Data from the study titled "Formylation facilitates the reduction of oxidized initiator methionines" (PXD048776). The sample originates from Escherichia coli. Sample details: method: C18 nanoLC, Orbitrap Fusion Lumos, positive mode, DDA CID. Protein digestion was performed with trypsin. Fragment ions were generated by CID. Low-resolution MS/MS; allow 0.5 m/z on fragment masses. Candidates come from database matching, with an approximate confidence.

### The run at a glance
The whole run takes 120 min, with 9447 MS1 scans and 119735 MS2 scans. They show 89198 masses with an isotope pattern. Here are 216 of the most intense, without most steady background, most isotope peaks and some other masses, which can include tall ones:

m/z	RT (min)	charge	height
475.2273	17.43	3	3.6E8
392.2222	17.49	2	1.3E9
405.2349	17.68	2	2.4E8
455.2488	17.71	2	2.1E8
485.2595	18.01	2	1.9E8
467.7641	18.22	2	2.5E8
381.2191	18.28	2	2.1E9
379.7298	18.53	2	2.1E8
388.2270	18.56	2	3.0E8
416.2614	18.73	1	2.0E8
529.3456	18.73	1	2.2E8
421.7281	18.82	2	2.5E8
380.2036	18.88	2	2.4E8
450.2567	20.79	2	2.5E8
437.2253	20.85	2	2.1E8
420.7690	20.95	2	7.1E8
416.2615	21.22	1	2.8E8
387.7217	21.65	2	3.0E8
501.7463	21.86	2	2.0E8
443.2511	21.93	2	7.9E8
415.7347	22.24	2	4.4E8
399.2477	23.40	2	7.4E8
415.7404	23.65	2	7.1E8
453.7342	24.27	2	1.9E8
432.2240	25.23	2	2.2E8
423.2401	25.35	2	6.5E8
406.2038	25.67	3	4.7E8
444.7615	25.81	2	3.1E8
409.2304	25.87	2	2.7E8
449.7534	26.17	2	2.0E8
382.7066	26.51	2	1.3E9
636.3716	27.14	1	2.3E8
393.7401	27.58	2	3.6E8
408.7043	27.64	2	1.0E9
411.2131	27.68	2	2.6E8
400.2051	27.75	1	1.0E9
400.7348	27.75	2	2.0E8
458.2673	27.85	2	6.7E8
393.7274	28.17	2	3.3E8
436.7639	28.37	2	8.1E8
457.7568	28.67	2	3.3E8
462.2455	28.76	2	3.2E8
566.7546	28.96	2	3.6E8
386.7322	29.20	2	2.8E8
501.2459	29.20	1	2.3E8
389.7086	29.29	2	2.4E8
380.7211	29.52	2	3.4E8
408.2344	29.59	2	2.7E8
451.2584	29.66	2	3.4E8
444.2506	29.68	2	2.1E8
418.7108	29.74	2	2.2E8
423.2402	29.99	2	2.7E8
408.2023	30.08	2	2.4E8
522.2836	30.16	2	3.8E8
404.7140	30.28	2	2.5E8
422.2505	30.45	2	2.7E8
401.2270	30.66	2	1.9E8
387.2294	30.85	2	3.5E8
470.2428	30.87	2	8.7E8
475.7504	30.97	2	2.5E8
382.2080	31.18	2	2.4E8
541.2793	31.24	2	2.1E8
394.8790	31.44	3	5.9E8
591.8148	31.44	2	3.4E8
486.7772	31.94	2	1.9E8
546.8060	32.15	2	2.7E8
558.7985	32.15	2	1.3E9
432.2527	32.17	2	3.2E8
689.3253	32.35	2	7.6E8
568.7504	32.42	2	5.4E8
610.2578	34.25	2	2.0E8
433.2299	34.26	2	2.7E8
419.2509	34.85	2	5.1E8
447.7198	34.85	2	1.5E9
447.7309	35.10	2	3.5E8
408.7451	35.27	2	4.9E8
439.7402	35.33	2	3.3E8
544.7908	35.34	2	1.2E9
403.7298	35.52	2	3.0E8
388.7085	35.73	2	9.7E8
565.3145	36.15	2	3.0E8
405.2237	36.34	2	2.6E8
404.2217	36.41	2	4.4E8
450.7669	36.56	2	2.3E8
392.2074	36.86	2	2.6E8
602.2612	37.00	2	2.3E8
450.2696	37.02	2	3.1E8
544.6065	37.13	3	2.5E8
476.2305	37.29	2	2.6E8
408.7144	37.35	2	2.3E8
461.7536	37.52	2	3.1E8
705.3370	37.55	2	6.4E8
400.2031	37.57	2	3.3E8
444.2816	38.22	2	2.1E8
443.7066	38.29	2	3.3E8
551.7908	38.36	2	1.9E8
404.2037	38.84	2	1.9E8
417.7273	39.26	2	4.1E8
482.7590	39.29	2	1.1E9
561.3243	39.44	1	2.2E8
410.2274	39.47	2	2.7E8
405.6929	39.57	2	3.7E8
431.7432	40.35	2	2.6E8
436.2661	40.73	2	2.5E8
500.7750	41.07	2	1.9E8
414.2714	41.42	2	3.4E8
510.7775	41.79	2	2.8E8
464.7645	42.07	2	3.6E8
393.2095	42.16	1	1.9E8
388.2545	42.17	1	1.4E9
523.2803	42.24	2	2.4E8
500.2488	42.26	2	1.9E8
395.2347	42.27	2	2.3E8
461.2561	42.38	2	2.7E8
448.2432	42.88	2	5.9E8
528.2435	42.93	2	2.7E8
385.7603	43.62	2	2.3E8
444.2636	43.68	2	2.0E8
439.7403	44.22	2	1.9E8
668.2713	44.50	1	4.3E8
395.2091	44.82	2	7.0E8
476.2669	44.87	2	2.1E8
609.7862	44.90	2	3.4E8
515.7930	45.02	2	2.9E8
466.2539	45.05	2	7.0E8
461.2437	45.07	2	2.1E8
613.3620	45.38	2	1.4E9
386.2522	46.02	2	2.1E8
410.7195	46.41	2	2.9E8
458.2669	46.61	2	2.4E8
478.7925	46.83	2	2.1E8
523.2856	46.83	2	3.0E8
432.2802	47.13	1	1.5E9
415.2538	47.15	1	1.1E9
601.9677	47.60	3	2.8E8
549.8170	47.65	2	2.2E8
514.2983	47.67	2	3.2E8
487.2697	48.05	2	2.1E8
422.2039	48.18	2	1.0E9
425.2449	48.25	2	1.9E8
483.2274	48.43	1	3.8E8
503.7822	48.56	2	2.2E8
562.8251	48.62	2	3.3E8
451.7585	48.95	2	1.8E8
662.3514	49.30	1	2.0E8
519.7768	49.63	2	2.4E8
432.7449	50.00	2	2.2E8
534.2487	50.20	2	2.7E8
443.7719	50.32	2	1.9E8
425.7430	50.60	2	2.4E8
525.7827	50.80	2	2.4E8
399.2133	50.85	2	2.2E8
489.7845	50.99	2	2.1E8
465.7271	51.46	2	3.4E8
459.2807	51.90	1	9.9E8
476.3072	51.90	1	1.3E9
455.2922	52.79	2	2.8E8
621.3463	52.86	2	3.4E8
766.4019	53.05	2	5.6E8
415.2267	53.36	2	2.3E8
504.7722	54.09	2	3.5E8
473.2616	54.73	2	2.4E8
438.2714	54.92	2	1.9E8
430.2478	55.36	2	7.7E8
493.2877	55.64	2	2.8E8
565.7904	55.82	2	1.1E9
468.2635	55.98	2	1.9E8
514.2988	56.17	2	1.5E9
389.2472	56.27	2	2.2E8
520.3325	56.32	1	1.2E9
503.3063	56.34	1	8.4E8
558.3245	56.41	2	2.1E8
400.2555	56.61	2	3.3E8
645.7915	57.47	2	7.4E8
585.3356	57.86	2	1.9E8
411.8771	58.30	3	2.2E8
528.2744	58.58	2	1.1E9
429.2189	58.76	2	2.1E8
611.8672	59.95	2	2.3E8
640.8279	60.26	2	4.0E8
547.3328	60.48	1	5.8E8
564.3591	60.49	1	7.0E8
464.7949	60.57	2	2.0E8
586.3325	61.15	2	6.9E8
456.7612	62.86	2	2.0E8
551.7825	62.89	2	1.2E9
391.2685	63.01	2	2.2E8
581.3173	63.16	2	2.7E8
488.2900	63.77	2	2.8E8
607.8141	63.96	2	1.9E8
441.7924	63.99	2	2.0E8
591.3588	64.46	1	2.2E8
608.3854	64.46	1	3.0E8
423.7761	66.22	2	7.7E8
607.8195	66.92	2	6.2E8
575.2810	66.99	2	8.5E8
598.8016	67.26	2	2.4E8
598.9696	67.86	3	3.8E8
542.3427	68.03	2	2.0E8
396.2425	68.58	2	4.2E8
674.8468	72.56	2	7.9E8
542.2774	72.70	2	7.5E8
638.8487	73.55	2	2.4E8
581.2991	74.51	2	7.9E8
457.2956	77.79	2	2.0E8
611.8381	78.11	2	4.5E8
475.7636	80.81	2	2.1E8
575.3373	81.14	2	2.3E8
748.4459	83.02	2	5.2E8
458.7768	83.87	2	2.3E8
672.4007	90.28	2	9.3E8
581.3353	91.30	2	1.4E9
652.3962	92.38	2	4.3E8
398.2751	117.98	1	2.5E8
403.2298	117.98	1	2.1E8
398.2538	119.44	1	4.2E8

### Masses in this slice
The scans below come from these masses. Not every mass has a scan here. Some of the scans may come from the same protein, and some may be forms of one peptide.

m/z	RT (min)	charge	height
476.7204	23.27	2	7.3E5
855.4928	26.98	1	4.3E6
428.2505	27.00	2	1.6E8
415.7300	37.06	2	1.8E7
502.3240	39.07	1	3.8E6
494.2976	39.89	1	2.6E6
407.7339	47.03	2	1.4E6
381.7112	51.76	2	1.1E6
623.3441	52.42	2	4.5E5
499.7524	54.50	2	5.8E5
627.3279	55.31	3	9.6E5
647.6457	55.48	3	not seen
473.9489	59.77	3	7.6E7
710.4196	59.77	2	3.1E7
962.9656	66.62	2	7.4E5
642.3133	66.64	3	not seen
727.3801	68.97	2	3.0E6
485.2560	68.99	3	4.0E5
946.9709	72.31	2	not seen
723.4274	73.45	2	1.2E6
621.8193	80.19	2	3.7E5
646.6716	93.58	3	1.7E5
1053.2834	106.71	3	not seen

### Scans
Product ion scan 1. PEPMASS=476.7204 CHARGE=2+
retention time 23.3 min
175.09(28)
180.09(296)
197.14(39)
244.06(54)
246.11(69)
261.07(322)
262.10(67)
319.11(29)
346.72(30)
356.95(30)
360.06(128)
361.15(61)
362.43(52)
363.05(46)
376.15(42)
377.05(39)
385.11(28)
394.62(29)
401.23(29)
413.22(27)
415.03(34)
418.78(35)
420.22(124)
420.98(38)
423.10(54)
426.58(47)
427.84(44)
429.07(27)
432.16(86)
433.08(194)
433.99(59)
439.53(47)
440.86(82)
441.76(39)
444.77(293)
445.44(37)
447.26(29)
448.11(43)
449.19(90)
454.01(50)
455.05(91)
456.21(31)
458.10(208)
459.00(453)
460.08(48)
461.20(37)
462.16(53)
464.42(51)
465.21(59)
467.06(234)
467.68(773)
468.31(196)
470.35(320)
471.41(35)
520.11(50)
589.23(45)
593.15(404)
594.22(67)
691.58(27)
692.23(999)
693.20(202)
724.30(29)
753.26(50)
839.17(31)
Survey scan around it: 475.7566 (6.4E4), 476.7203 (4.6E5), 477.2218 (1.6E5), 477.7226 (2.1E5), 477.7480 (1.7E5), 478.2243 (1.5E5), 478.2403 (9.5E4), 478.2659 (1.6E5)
Match: LM[Oxidation]VC[Carbamidomethyl]GGGSR (0.99)
Source protein: Anhydro-N-acetylmuramic acid kinase (anmK, Q8X644)
Peak identities: {"692.23": "y7+", "467.68": "prec-H2O++", "593.15": "y6+", "261.07": "b2+", "693.20": "y7+ M+1", "433.08": "y5+", "360.06": "b3+", "420.22": "y8++", "594.22": "y6+ M+1", "262.10": "y2+", "433.99": "y5+ M+1", "520.11": "b4+", "376.15": "y4+", "415.03": "y5-H2O+", "319.11": "y3+", "175.09": "y1+"}

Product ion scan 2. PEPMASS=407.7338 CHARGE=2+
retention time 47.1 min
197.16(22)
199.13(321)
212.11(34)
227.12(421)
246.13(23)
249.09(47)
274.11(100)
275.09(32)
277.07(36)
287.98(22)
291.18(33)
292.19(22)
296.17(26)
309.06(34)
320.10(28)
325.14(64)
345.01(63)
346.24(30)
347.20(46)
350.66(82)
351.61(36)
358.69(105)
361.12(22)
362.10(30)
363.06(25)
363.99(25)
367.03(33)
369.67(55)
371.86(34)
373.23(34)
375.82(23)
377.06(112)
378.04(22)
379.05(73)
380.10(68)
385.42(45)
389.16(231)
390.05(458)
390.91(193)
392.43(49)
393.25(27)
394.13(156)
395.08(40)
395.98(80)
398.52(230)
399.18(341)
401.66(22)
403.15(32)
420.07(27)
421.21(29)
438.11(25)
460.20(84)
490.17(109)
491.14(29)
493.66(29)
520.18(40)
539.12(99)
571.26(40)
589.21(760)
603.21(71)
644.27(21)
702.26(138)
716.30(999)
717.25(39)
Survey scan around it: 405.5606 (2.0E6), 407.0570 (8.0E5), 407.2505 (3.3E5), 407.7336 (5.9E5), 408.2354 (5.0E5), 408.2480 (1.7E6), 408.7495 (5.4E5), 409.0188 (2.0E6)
Match: NPLLMAR (0.90)
Source protein: Anhydro-N-acetylmuramic acid kinase (anmK, Q8X644)
Peak identities: {"398.52": "prec-H2O++", "377.06": "y3+", "490.17": "y4+", "350.66": "y6++", "603.21": "y5+", "325.14": "b3+", "212.11": "b2+", "421.21": "b4-NH3+", "491.14": "y4+ M+1", "420.07": "b4-H2O+", "438.11": "b4+", "246.13": "y2+", "378.04": "y3+ M+1"}

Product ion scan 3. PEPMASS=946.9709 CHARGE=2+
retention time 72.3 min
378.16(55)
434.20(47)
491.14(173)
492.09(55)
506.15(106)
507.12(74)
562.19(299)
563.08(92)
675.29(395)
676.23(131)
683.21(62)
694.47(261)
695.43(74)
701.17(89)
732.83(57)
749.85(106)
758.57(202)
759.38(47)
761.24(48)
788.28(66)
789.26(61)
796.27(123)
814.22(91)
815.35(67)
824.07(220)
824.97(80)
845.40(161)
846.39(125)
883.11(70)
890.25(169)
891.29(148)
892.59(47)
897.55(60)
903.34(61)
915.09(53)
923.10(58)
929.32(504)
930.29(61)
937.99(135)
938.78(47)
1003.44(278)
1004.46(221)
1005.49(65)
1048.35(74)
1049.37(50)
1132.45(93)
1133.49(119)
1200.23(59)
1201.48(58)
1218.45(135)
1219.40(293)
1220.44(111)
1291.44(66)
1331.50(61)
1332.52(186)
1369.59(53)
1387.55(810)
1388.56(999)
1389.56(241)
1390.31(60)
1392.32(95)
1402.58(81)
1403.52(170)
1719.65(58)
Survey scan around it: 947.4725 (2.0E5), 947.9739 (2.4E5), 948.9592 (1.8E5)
Match: VFMQPASEGTGIIAGGAMR (0.99)
Source protein: Small ribosomal subunit protein uS5 (rpsE, P0A7W3)
Peak identities: {"1387.55": "y15+", "929.32": "b9-H2O+", "675.29": "y7+", "562.19": "y6+", "1219.40": "y13+", "1003.44": "y11+", "694.47": "y15++", "1004.46": "y11+ M+1", "824.07": "y17++", "758.57": "y16++", "491.14": "y5+", "890.25": "b8+", "845.40": "y9+", "1218.45": "b12+", "937.99": "prec-H2O++", "676.23": "y7+ M+1", "1220.44": "y13+ M+1", "506.15": "b4+", "1132.45": "y12+", "563.08": "y6+ M+1", "1402.58": "b14+", "1048.35": "b10+", "788.28": "y8+", "1331.50": "b13+", "897.55": "y18++", "378.16": "b3+", "492.09": "y5+ M+1", "1369.59": "y15-H2O+", "1049.37": "b10+ M+1", "761.24": "b7+", "434.20": "y4+"}

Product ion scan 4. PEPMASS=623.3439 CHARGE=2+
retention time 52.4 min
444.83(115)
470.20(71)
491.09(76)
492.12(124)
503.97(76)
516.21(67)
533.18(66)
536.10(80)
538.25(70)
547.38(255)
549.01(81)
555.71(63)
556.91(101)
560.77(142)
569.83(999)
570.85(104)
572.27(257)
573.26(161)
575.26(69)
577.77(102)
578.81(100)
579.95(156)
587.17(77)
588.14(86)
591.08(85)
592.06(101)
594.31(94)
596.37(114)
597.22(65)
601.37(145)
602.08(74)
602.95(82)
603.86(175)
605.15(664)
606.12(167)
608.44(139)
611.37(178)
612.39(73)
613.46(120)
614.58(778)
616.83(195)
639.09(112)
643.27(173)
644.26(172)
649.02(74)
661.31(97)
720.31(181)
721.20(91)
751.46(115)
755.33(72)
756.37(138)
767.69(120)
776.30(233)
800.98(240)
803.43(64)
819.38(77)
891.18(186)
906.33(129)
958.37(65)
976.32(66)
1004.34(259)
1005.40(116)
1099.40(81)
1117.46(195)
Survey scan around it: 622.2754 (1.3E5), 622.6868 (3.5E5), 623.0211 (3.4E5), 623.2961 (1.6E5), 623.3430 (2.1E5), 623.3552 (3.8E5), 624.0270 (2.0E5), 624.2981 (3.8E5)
Match: no peptide assigned

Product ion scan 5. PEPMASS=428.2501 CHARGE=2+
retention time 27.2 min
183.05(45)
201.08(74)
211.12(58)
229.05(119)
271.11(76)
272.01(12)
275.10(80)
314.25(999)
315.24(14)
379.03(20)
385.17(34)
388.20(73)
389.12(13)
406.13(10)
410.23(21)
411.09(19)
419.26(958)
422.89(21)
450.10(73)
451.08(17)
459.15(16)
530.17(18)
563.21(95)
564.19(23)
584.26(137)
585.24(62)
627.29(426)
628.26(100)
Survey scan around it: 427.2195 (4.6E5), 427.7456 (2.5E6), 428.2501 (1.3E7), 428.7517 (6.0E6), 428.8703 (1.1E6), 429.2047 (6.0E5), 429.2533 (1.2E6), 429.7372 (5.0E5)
Match: EVPAAIQK (0.90)
Source protein: Small ribosomal subunit protein uS5 (rpsE, P0A7W3)
Peak identities: {"314.25": "y6++", "419.26": "prec-H2O++", "627.29": "y6+", "229.05": "b2+", "628.26": "y6+ M+1", "563.21": "b6-H2O+", "275.10": "y2+", "201.08": "a2+", "388.20": "y3+", "450.10": "b5-H2O+", "211.12": "b2-H2O+", "564.19": "b6-H2O+ M+1", "451.08": "b5-H2O+ M+1", "389.12": "y3+ M+1"}

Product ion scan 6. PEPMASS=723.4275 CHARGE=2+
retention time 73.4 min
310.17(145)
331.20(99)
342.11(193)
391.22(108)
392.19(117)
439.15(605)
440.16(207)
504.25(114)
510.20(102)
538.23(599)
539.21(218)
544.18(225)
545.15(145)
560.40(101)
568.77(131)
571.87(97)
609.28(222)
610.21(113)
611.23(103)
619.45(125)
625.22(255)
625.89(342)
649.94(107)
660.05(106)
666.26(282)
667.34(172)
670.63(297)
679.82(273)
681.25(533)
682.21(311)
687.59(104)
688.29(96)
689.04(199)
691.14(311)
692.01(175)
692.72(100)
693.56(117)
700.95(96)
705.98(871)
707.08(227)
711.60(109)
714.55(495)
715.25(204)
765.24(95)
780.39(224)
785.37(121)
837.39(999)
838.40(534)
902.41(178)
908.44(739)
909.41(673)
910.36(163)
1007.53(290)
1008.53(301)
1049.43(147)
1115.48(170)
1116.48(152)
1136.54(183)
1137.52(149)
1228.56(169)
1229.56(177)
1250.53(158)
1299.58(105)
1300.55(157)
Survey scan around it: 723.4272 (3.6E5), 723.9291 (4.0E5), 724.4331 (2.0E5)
Match: [Delta:H(2)C(2)]-AVLEVAGVHNVLAK (0.85)
Source protein: Small ribosomal subunit protein uS5 (rpsE, P0A7W3)
Peak identities: {"837.39": "y8+", "908.44": "y9+", "439.15": "b4+", "538.23": "b5+", "838.40": "y8+ M+1", "681.25": "y6+", "714.55": "prec-H2O++", "682.21": "y6+ M+1", "1007.53": "y10+", "666.26": "b7+", "544.18": "y5+", "780.39": "y7+", "609.28": "b6+", "539.21": "b5+ M+1", "440.16": "b4+ M+1", "1136.54": "y11+", "902.41": "b9+", "1115.48": "b11+", "1228.56": "b12+", "1116.48": "b11+ M+1", "1137.52": "y11+ M+1", "310.17": "b3+", "568.77": "y11++", "504.25": "y10++", "610.21": "b6+ M+1", "1299.58": "b13+", "510.20": "a5+", "331.20": "y3+", "765.24": "b8+"}

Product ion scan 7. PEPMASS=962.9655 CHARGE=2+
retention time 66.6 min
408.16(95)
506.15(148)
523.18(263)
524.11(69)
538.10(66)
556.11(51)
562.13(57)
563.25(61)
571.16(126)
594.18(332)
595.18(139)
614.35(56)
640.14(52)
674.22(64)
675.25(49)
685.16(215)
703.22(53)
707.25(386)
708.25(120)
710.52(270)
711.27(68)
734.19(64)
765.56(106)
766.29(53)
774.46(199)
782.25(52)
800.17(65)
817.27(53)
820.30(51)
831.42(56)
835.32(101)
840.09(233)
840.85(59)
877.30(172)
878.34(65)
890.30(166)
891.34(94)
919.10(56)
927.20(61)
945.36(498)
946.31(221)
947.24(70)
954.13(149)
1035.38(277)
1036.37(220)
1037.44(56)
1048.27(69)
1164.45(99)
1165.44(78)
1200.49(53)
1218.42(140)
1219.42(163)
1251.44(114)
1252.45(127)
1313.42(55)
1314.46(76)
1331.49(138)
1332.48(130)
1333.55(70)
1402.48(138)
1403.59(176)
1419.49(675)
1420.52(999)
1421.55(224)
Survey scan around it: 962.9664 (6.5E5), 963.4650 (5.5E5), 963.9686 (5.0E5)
Against scan 3, this peptide measures about 31.99 Da heavier. Shared peaks include scan 3's b4+, b8+, b10+, b12+ and b13+. Moved by the same mass: scan 3's y5+ to 523.18, y6+ to 594.18, y7+ to 707.25, y8+ to 820.30, y9+ to 877.30.
Match: VFMQPASEGTGIIAGGAM[Dioxidation]R (0.85)
Source protein: Small ribosomal subunit protein uS5 (rpsE, P0A7W3)
Peak identities: {"1419.49": "y15+", "707.25": "y7+", "594.18": "y6+", "1035.38": "y11+", "710.52": "y15++", "523.18": "y5+", "840.09": "y17++", "1036.37": "y11+ M+1", "774.46": "y16++", "877.30": "y9+", "890.30": "b8+", "954.13": "prec-H2O++", "506.15": "b4+", "1218.42": "b12+", "595.18": "y6+ M+1", "1331.49": "b13+", "1402.48": "b14+ or y15-NH3+", "1332.48": "b13+ M+1", "708.25": "y7+ M+1", "1251.44": "y13+", "1164.45": "y12+", "891.34": "b8+ M+1", "1165.44": "y12+ M+1", "1314.46": "b13-NH3+", "524.11": "y5+ M+1", "1048.27": "b10+", "878.34": "y9+ M+1", "674.22": "b6+", "1200.49": "b12-H2O+", "820.30": "y8+"}

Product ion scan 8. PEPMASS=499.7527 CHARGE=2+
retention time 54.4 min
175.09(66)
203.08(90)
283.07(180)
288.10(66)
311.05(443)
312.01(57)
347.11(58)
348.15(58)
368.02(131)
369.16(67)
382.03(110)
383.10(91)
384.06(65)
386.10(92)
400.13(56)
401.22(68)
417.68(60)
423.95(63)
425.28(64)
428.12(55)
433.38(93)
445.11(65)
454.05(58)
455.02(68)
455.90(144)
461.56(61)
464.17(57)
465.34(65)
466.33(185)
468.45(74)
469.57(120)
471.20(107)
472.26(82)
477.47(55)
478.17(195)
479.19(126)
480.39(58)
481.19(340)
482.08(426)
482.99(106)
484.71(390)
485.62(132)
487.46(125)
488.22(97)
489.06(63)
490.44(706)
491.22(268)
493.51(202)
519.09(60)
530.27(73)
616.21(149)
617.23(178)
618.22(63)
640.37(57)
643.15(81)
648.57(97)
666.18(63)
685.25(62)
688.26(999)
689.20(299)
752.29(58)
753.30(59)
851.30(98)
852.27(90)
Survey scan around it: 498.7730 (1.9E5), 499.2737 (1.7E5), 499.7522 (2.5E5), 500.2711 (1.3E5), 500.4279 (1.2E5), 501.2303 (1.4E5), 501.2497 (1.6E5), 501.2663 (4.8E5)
Match: FM[Dioxidation]ASEIIR (0.90)
Source protein: GTPase Era (era, P58070)
Peak identities: {"688.26": "y6+", "490.44": "prec-H2O++", "311.05": "b2+", "689.20": "y6+ M+1", "283.07": "a2+", "617.23": "y5+", "382.03": "b3+", "851.30": "y7+", "530.27": "y4+", "401.22": "y3+", "175.09": "y1+", "288.10": "y2+", "618.22": "y5+ M+1"}

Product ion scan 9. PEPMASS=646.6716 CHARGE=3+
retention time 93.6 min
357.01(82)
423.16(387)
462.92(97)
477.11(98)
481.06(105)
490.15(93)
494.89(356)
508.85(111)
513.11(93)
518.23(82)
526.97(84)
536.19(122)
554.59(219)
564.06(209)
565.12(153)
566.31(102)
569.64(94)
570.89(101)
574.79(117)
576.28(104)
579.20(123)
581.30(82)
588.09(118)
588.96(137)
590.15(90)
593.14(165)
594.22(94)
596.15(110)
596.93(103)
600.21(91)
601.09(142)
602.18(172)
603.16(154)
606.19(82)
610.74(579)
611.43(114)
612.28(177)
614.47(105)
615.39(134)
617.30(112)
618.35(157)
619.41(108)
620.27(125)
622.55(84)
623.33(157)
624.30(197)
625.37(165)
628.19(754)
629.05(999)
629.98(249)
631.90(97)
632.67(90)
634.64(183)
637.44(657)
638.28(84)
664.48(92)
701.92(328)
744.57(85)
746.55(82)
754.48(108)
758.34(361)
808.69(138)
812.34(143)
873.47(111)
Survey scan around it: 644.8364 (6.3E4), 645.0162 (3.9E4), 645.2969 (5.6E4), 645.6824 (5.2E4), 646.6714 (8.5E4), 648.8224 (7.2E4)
Match: IGASAIDALSDQM[Oxidation]LITFR (0.90)
Source protein: PTS system glucitol/sorbitol-specific EIIA component (srlB, P05706)
Peak identities: {"628.19": "b7+", "423.16": "y3+", "758.34": "b15++", "701.92": "b14++", "812.34": "b9+", "620.27": "y10++", "536.19": "y4+", "513.11": "b6+"}

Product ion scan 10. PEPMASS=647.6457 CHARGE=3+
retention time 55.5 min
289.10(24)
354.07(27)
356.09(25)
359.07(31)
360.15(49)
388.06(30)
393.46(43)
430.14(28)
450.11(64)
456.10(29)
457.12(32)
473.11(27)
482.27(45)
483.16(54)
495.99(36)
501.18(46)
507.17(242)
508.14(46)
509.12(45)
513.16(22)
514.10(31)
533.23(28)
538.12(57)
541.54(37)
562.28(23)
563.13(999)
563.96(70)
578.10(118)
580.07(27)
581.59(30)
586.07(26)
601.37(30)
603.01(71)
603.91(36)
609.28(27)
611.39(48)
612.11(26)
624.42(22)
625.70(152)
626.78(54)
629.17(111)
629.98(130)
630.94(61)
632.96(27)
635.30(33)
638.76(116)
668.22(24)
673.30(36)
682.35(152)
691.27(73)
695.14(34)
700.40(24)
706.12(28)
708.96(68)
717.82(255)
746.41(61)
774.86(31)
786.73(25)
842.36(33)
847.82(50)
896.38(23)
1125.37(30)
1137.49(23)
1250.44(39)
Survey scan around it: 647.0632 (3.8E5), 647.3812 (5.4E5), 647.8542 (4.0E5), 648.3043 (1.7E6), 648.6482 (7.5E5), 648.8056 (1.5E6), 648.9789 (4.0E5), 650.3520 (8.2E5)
Match: VFM[Dioxidation]QPASEGTGIIAGGAM[Oxidation]R (0.85)
Source protein: Small ribosomal subunit protein uS5 (rpsE, P0A7W3)
Peak identities: {"717.82": "b14++", "507.17": "y5+", "625.70": "b12++", "682.35": "b13++", "578.10": "y6+", "691.27": "y7+", "450.11": "y4+", "746.41": "b15++", "538.12": "b4+", "847.82": "y17++", "508.14": "y5+ M+1", "1250.44": "b12+", "635.30": "b5+", "774.86": "b16++", "1137.49": "b11+"}

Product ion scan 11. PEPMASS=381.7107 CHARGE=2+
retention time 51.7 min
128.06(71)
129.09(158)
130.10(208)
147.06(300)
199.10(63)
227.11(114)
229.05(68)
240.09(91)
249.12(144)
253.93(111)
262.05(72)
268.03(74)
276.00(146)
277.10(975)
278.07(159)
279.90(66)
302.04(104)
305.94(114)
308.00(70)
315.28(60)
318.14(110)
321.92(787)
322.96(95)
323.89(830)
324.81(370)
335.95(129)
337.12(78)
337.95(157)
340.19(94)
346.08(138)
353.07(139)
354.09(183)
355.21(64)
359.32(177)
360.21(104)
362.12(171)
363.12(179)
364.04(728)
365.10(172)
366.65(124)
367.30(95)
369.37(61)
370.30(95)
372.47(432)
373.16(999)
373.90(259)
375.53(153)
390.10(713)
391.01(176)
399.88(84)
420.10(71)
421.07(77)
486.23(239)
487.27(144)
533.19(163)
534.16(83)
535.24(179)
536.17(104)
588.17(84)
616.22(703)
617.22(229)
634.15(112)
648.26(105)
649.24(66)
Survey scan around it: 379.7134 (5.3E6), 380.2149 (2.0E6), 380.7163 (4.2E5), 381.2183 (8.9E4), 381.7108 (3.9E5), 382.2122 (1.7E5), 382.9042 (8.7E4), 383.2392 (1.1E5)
Match: KFPAGDK (0.95)
Source protein: DNA invertase from prophage CP-933H (pinH, Q8X7L1)
Peak identities: {"390.10": "y4+", "616.22": "b6+", "372.47": "prec-H2O++", "147.06": "y1+", "617.22": "b6+ M+1", "391.01": "y4+ M+1", "129.09": "y1-H2O+", "276.00": "b2+", "634.15": "y6+", "302.04": "y3-NH3+", "262.05": "y2+"}

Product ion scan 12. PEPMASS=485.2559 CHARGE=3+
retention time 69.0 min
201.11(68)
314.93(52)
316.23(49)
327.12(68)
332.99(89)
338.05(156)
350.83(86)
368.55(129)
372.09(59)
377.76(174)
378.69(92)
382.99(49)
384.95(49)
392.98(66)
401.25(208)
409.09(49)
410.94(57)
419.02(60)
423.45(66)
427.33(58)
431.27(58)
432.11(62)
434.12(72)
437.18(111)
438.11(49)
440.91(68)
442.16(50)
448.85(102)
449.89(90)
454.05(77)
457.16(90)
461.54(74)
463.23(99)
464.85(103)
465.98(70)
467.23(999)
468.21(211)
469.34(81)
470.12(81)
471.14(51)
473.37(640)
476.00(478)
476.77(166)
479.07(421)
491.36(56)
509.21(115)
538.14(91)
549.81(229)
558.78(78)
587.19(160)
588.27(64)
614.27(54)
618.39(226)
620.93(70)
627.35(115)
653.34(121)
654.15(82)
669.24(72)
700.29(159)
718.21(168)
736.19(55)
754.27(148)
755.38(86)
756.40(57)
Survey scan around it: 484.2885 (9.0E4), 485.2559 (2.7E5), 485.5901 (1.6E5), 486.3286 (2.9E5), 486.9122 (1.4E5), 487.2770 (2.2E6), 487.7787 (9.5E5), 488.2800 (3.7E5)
Match: VTSVEAITDTVYR (0.99)
Source protein: NAD(P)H-flavin reductase (fre, P0AEN3)
Peak identities: {"479.07": "prec-H2O+++", "549.81": "b11-H2O++", "618.39": "y11-H2O++", "401.25": "b8++", "377.76": "y6++", "587.19": "b6+", "700.29": "b7+", "338.05": "y2+", "754.27": "y6+", "653.34": "y5+", "509.21": "b10++", "627.35": "y11++", "437.18": "y3+", "538.14": "y4+", "350.83": "b7++", "755.38": "y6+ M+1", "470.12": "y8++", "558.78": "b11++", "434.12": "y7++", "327.12": "y5++", "201.11": "b2+", "588.27": "b6+ M+1"}

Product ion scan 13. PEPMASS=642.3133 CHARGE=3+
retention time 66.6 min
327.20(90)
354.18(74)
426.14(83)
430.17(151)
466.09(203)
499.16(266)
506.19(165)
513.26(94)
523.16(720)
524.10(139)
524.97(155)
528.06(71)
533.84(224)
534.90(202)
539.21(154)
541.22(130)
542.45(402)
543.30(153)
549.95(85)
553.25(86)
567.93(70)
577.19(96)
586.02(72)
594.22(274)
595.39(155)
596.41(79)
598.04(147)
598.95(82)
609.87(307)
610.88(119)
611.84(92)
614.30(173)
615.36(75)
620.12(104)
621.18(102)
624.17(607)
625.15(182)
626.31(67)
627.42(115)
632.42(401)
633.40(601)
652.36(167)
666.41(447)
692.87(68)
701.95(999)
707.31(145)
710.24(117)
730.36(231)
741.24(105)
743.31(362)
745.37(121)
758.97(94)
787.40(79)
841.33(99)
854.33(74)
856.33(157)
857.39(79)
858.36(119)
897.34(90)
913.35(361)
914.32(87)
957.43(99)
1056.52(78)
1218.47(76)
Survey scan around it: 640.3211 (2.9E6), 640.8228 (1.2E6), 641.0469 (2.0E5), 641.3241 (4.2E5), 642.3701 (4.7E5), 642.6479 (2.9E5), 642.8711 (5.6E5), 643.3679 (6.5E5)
Match: VFMQPASEGTGIIAGGAM[Dioxidation]R (0.35)
Source protein: Small ribosomal subunit protein uS5 (rpsE, P0A7W3), if the peptide is right
Peak identities: {"701.95": "b14++", "523.16": "y5+", "666.41": "b13++", "743.31": "b7-H2O+", "913.35": "y18++", "609.87": "b12++", "594.22": "y6+", "730.36": "b15++", "466.09": "y4+", "506.19": "b4+", "524.97": "b10++", "707.31": "y7+", "524.10": "y5+ M+1", "710.24": "y15++", "577.19": "y6-NH3+", "758.97": "b16++", "553.25": "b11++", "1218.47": "b12+", "354.18": "y7++", "692.87": "b14-H2O++"}

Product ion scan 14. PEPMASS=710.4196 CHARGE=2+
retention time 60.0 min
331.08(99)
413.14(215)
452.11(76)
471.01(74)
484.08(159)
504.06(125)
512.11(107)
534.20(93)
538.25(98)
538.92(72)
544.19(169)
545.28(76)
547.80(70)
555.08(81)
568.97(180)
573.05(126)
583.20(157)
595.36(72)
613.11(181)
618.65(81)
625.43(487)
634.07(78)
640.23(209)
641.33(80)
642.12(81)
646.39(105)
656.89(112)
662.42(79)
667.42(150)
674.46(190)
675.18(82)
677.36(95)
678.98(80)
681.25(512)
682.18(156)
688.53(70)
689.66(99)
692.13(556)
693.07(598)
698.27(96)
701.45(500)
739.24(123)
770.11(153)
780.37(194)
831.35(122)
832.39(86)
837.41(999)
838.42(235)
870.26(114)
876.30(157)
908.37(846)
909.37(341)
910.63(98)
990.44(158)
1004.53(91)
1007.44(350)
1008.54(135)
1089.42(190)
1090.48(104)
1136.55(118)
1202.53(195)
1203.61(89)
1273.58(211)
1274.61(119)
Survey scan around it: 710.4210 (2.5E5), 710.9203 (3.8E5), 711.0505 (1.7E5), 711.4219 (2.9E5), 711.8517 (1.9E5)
Relative to scan 6, the neutral mass is about 26.02 Da lighter. Shared peaks include that scan's y5+, y6+, y7+, y8+, y9+, y10+, y11+ and y11++. Moved by the same mass: scan 6's b4+ to 413.14, b5+ to 512.11, b6+ to 583.20, b7+ to 640.23, b8+ to 739.24.
Match: AVLEVAGVHNVLAK (0.99)
Source protein: Small ribosomal subunit protein uS5 (rpsE, P0A7W3)
Peak identities: {"837.41": "y8+", "908.37": "y9+", "681.25": "y6+", "701.45": "prec-H2O++", "625.43": "y12++", "1007.44": "y10+", "909.37": "y9+ M+1", "838.42": "y8+ M+1", "413.14": "b4+", "1273.58": "b13+", "640.23": "b7+", "1202.53": "b12+", "780.37": "y7+", "1089.42": "b11+", "568.97": "y11++", "544.19": "y5+", "484.08": "a5+", "990.44": "b10+", "583.20": "b6+", "876.30": "b9+", "682.18": "y6+ M+1", "1008.54": "y10+ M+1", "739.24": "b8+", "1274.61": "b13+ M+1", "1136.55": "y11+", "512.11": "b5+", "1090.48": "b11+ M+1", "331.08": "y3+", "1203.61": "b12+ M+1", "641.33": "b7+ M+1", "545.28": "y5+ M+1"}

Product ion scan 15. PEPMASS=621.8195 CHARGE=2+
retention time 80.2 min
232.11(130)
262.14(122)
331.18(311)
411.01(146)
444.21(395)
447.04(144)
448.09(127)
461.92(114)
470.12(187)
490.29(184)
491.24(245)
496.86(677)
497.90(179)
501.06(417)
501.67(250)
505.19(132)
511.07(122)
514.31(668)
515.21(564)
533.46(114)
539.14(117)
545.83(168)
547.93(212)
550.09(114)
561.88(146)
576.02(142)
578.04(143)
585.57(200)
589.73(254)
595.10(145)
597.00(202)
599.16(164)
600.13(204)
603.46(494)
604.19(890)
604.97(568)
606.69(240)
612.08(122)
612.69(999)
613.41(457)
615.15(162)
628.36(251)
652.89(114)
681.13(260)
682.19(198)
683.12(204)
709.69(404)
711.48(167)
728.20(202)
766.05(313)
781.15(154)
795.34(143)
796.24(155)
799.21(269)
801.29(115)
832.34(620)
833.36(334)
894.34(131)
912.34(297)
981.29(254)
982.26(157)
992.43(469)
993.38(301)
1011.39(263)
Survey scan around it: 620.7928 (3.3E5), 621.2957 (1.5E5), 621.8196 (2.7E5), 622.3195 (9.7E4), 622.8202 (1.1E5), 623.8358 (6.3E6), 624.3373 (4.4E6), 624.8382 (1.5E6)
Match: SYC[Carbamidomethyl]GFIAIVGR (0.99)
Source protein: GTPase Era (era, P58070)
Peak identities: {"612.69": "prec-H2O++", "496.86": "y9++", "832.34": "y8+", "515.21": "y5+", "992.43": "y9+", "444.21": "y4+", "833.36": "y8+ M+1", "331.18": "y3+", "993.38": "y9+ M+1", "912.34": "b8+", "799.21": "b7+", "1011.39": "b9+", "628.36": "y6+", "728.20": "b6+", "615.15": "b5+", "781.15": "b7-H2O+", "411.01": "b3+", "894.34": "b8-H2O+", "232.11": "y2+"}

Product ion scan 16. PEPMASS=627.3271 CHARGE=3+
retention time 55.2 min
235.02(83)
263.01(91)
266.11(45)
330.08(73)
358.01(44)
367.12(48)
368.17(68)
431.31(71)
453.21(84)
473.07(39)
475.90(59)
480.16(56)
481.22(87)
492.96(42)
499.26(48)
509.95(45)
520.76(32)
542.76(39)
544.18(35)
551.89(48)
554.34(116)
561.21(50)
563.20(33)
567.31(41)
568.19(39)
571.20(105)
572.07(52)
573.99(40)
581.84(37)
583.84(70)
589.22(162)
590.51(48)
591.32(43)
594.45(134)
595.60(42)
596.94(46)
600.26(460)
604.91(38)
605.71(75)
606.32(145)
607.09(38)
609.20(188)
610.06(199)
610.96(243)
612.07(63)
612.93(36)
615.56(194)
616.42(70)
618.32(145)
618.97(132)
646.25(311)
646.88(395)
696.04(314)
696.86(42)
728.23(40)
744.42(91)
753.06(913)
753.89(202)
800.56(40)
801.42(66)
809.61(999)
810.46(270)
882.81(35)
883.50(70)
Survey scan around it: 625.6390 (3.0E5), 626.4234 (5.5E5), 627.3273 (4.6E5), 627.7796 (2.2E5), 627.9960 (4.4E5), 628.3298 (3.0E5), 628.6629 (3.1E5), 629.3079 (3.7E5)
Match: N[Deamidated]M[Oxidation]INVALNNGTLQHPVK (0.90) or NM[Oxidation]IN[Deamidated]VALNNGTLQHPVK (0.05)
The doubt is over which residue is modified.
Source protein: Small ribosomal subunit protein uS5 (rpsE, P0A7W3)
Peak identities (top candidate): {"809.61": "y15++", "753.06": "y14++", "696.04": "y13++", "646.25": "y12++", "610.96": "y11++", "589.22": "b5+", "554.34": "y10++", "571.20": "b5-H2O+ or b11-H2O++", "263.01": "b2+", "235.02": "a2+", "480.16": "y4+"}

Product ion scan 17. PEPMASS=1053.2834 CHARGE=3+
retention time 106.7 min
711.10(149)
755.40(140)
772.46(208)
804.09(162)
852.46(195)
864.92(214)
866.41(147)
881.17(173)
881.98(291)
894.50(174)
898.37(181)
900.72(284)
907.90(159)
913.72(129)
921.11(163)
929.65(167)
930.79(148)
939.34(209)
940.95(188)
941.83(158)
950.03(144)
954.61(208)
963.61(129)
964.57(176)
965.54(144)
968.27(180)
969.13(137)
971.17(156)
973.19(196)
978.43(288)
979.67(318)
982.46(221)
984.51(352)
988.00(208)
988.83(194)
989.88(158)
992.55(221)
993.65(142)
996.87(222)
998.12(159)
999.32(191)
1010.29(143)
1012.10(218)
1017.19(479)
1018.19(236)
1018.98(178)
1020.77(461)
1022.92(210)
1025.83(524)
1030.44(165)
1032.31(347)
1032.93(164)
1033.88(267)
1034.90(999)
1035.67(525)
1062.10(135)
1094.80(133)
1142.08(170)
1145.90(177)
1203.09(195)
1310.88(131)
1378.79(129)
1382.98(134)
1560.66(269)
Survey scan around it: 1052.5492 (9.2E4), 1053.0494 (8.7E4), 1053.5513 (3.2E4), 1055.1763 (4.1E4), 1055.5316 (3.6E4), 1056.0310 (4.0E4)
Match: unassigned

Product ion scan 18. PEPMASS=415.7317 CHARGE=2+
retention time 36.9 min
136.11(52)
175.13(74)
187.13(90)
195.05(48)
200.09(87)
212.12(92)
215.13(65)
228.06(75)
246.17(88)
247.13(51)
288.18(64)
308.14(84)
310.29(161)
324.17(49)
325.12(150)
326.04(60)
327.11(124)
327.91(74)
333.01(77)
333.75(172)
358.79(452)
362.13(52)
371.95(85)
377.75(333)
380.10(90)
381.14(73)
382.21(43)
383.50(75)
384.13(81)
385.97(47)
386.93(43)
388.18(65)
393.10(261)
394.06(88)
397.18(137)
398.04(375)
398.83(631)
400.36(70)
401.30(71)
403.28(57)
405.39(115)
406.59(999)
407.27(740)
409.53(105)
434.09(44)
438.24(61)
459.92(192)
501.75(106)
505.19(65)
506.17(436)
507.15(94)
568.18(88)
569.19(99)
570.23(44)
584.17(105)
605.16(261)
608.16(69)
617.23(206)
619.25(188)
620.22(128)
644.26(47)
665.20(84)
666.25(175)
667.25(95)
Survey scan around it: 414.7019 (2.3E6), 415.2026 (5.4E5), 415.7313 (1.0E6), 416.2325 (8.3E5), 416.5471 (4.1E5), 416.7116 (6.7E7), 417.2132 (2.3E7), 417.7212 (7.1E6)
Relative to scan 2, the neutral mass is about 16.00 Da heavier. The peaks in common include that scan's b2+, b3+, b4+ and y2+. Shifted by that mass, divided by the ion's charge: that scan's y3+ to 393.10, y4+ to 506.17, y5+ to 619.25, y6++ to 358.79.
Match: NPLLM[Oxidation]AR (0.99)
Source protein: Anhydro-N-acetylmuramic acid kinase (anmK, Q8X644)
Peak identities: {"406.59": "prec-H2O++", "358.79": "y6++", "506.17": "y4+", "393.10": "y3+", "619.25": "y5+", "310.29": "y5++", "325.12": "b3+", "507.15": "y4+ M+1", "212.12": "b2+", "568.18": "b5-NH3+", "394.06": "y3+ M+1", "246.17": "y2+", "308.14": "b3-NH3+", "228.06": "y2-H2O+", "175.13": "y1+", "438.24": "b4+", "195.05": "b2-NH3+"}

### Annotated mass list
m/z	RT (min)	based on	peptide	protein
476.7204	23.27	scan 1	LM[Oxidation]VC[Carbamidomethyl]GGGSR	anmK
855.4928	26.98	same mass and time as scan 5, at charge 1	EVPAAIQK	rpsE
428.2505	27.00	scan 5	EVPAAIQK	rpsE
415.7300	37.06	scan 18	NPLLM[Oxidation]AR	anmK
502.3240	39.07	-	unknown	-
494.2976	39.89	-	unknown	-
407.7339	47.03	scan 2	NPLLMAR	anmK
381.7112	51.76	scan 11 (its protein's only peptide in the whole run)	KFPAGDK	pinH (rests on one peptide)
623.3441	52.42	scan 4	unknown	-
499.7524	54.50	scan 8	FM[Dioxidation]ASEIIR	era
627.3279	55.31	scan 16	N[Deamidated]M[Oxidation]INVALNNGTLQHPVK (site uncertain)	rpsE
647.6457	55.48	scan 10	VFM[Dioxidation]QPASEGTGIIAGGAM[Oxidation]R	rpsE
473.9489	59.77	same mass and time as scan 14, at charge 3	AVLEVAGVHNVLAK	rpsE
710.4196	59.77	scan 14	AVLEVAGVHNVLAK	rpsE
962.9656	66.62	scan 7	VFMQPASEGTGIIAGGAM[Dioxidation]R	rpsE
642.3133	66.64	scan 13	VFMQPASEGTGIIAGGAM[Dioxidation]R (only a guess)	rpsE, if the peptide is right
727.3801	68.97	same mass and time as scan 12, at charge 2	VTSVEAITDTVYR	fre
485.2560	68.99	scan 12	VTSVEAITDTVYR	fre
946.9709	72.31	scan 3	VFMQPASEGTGIIAGGAMR	rpsE
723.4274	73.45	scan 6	[Delta:H(2)C(2)]-AVLEVAGVHNVLAK	rpsE
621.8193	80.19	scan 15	SYC[Carbamidomethyl]GFIAIVGR	era
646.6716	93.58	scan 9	IGASAIDALSDQM[Oxidation]LITFR	srlB
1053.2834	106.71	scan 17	unknown	-

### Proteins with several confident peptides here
- Scans 1, 2 and 18: 2 peptides of Anhydro-N-acetylmuramic acid kinase (anmK, Q8X644). These scans cover residues 291-306 of its 369 residues.
- Scans 3, 5, 6, 7, 10, 14 and 16: 4 peptides of Small ribosomal subunit protein uS5 (rpsE, P0A7W3). These scans cover residues 55-62, 70-86 and 94-126 of its 167 residues. Scan 13 may belong here too.
- Scans 8 and 15: 2 peptides of GTPase Era (era, P58070). These scans cover residues 6-16 and 192-199 of its 301 residues.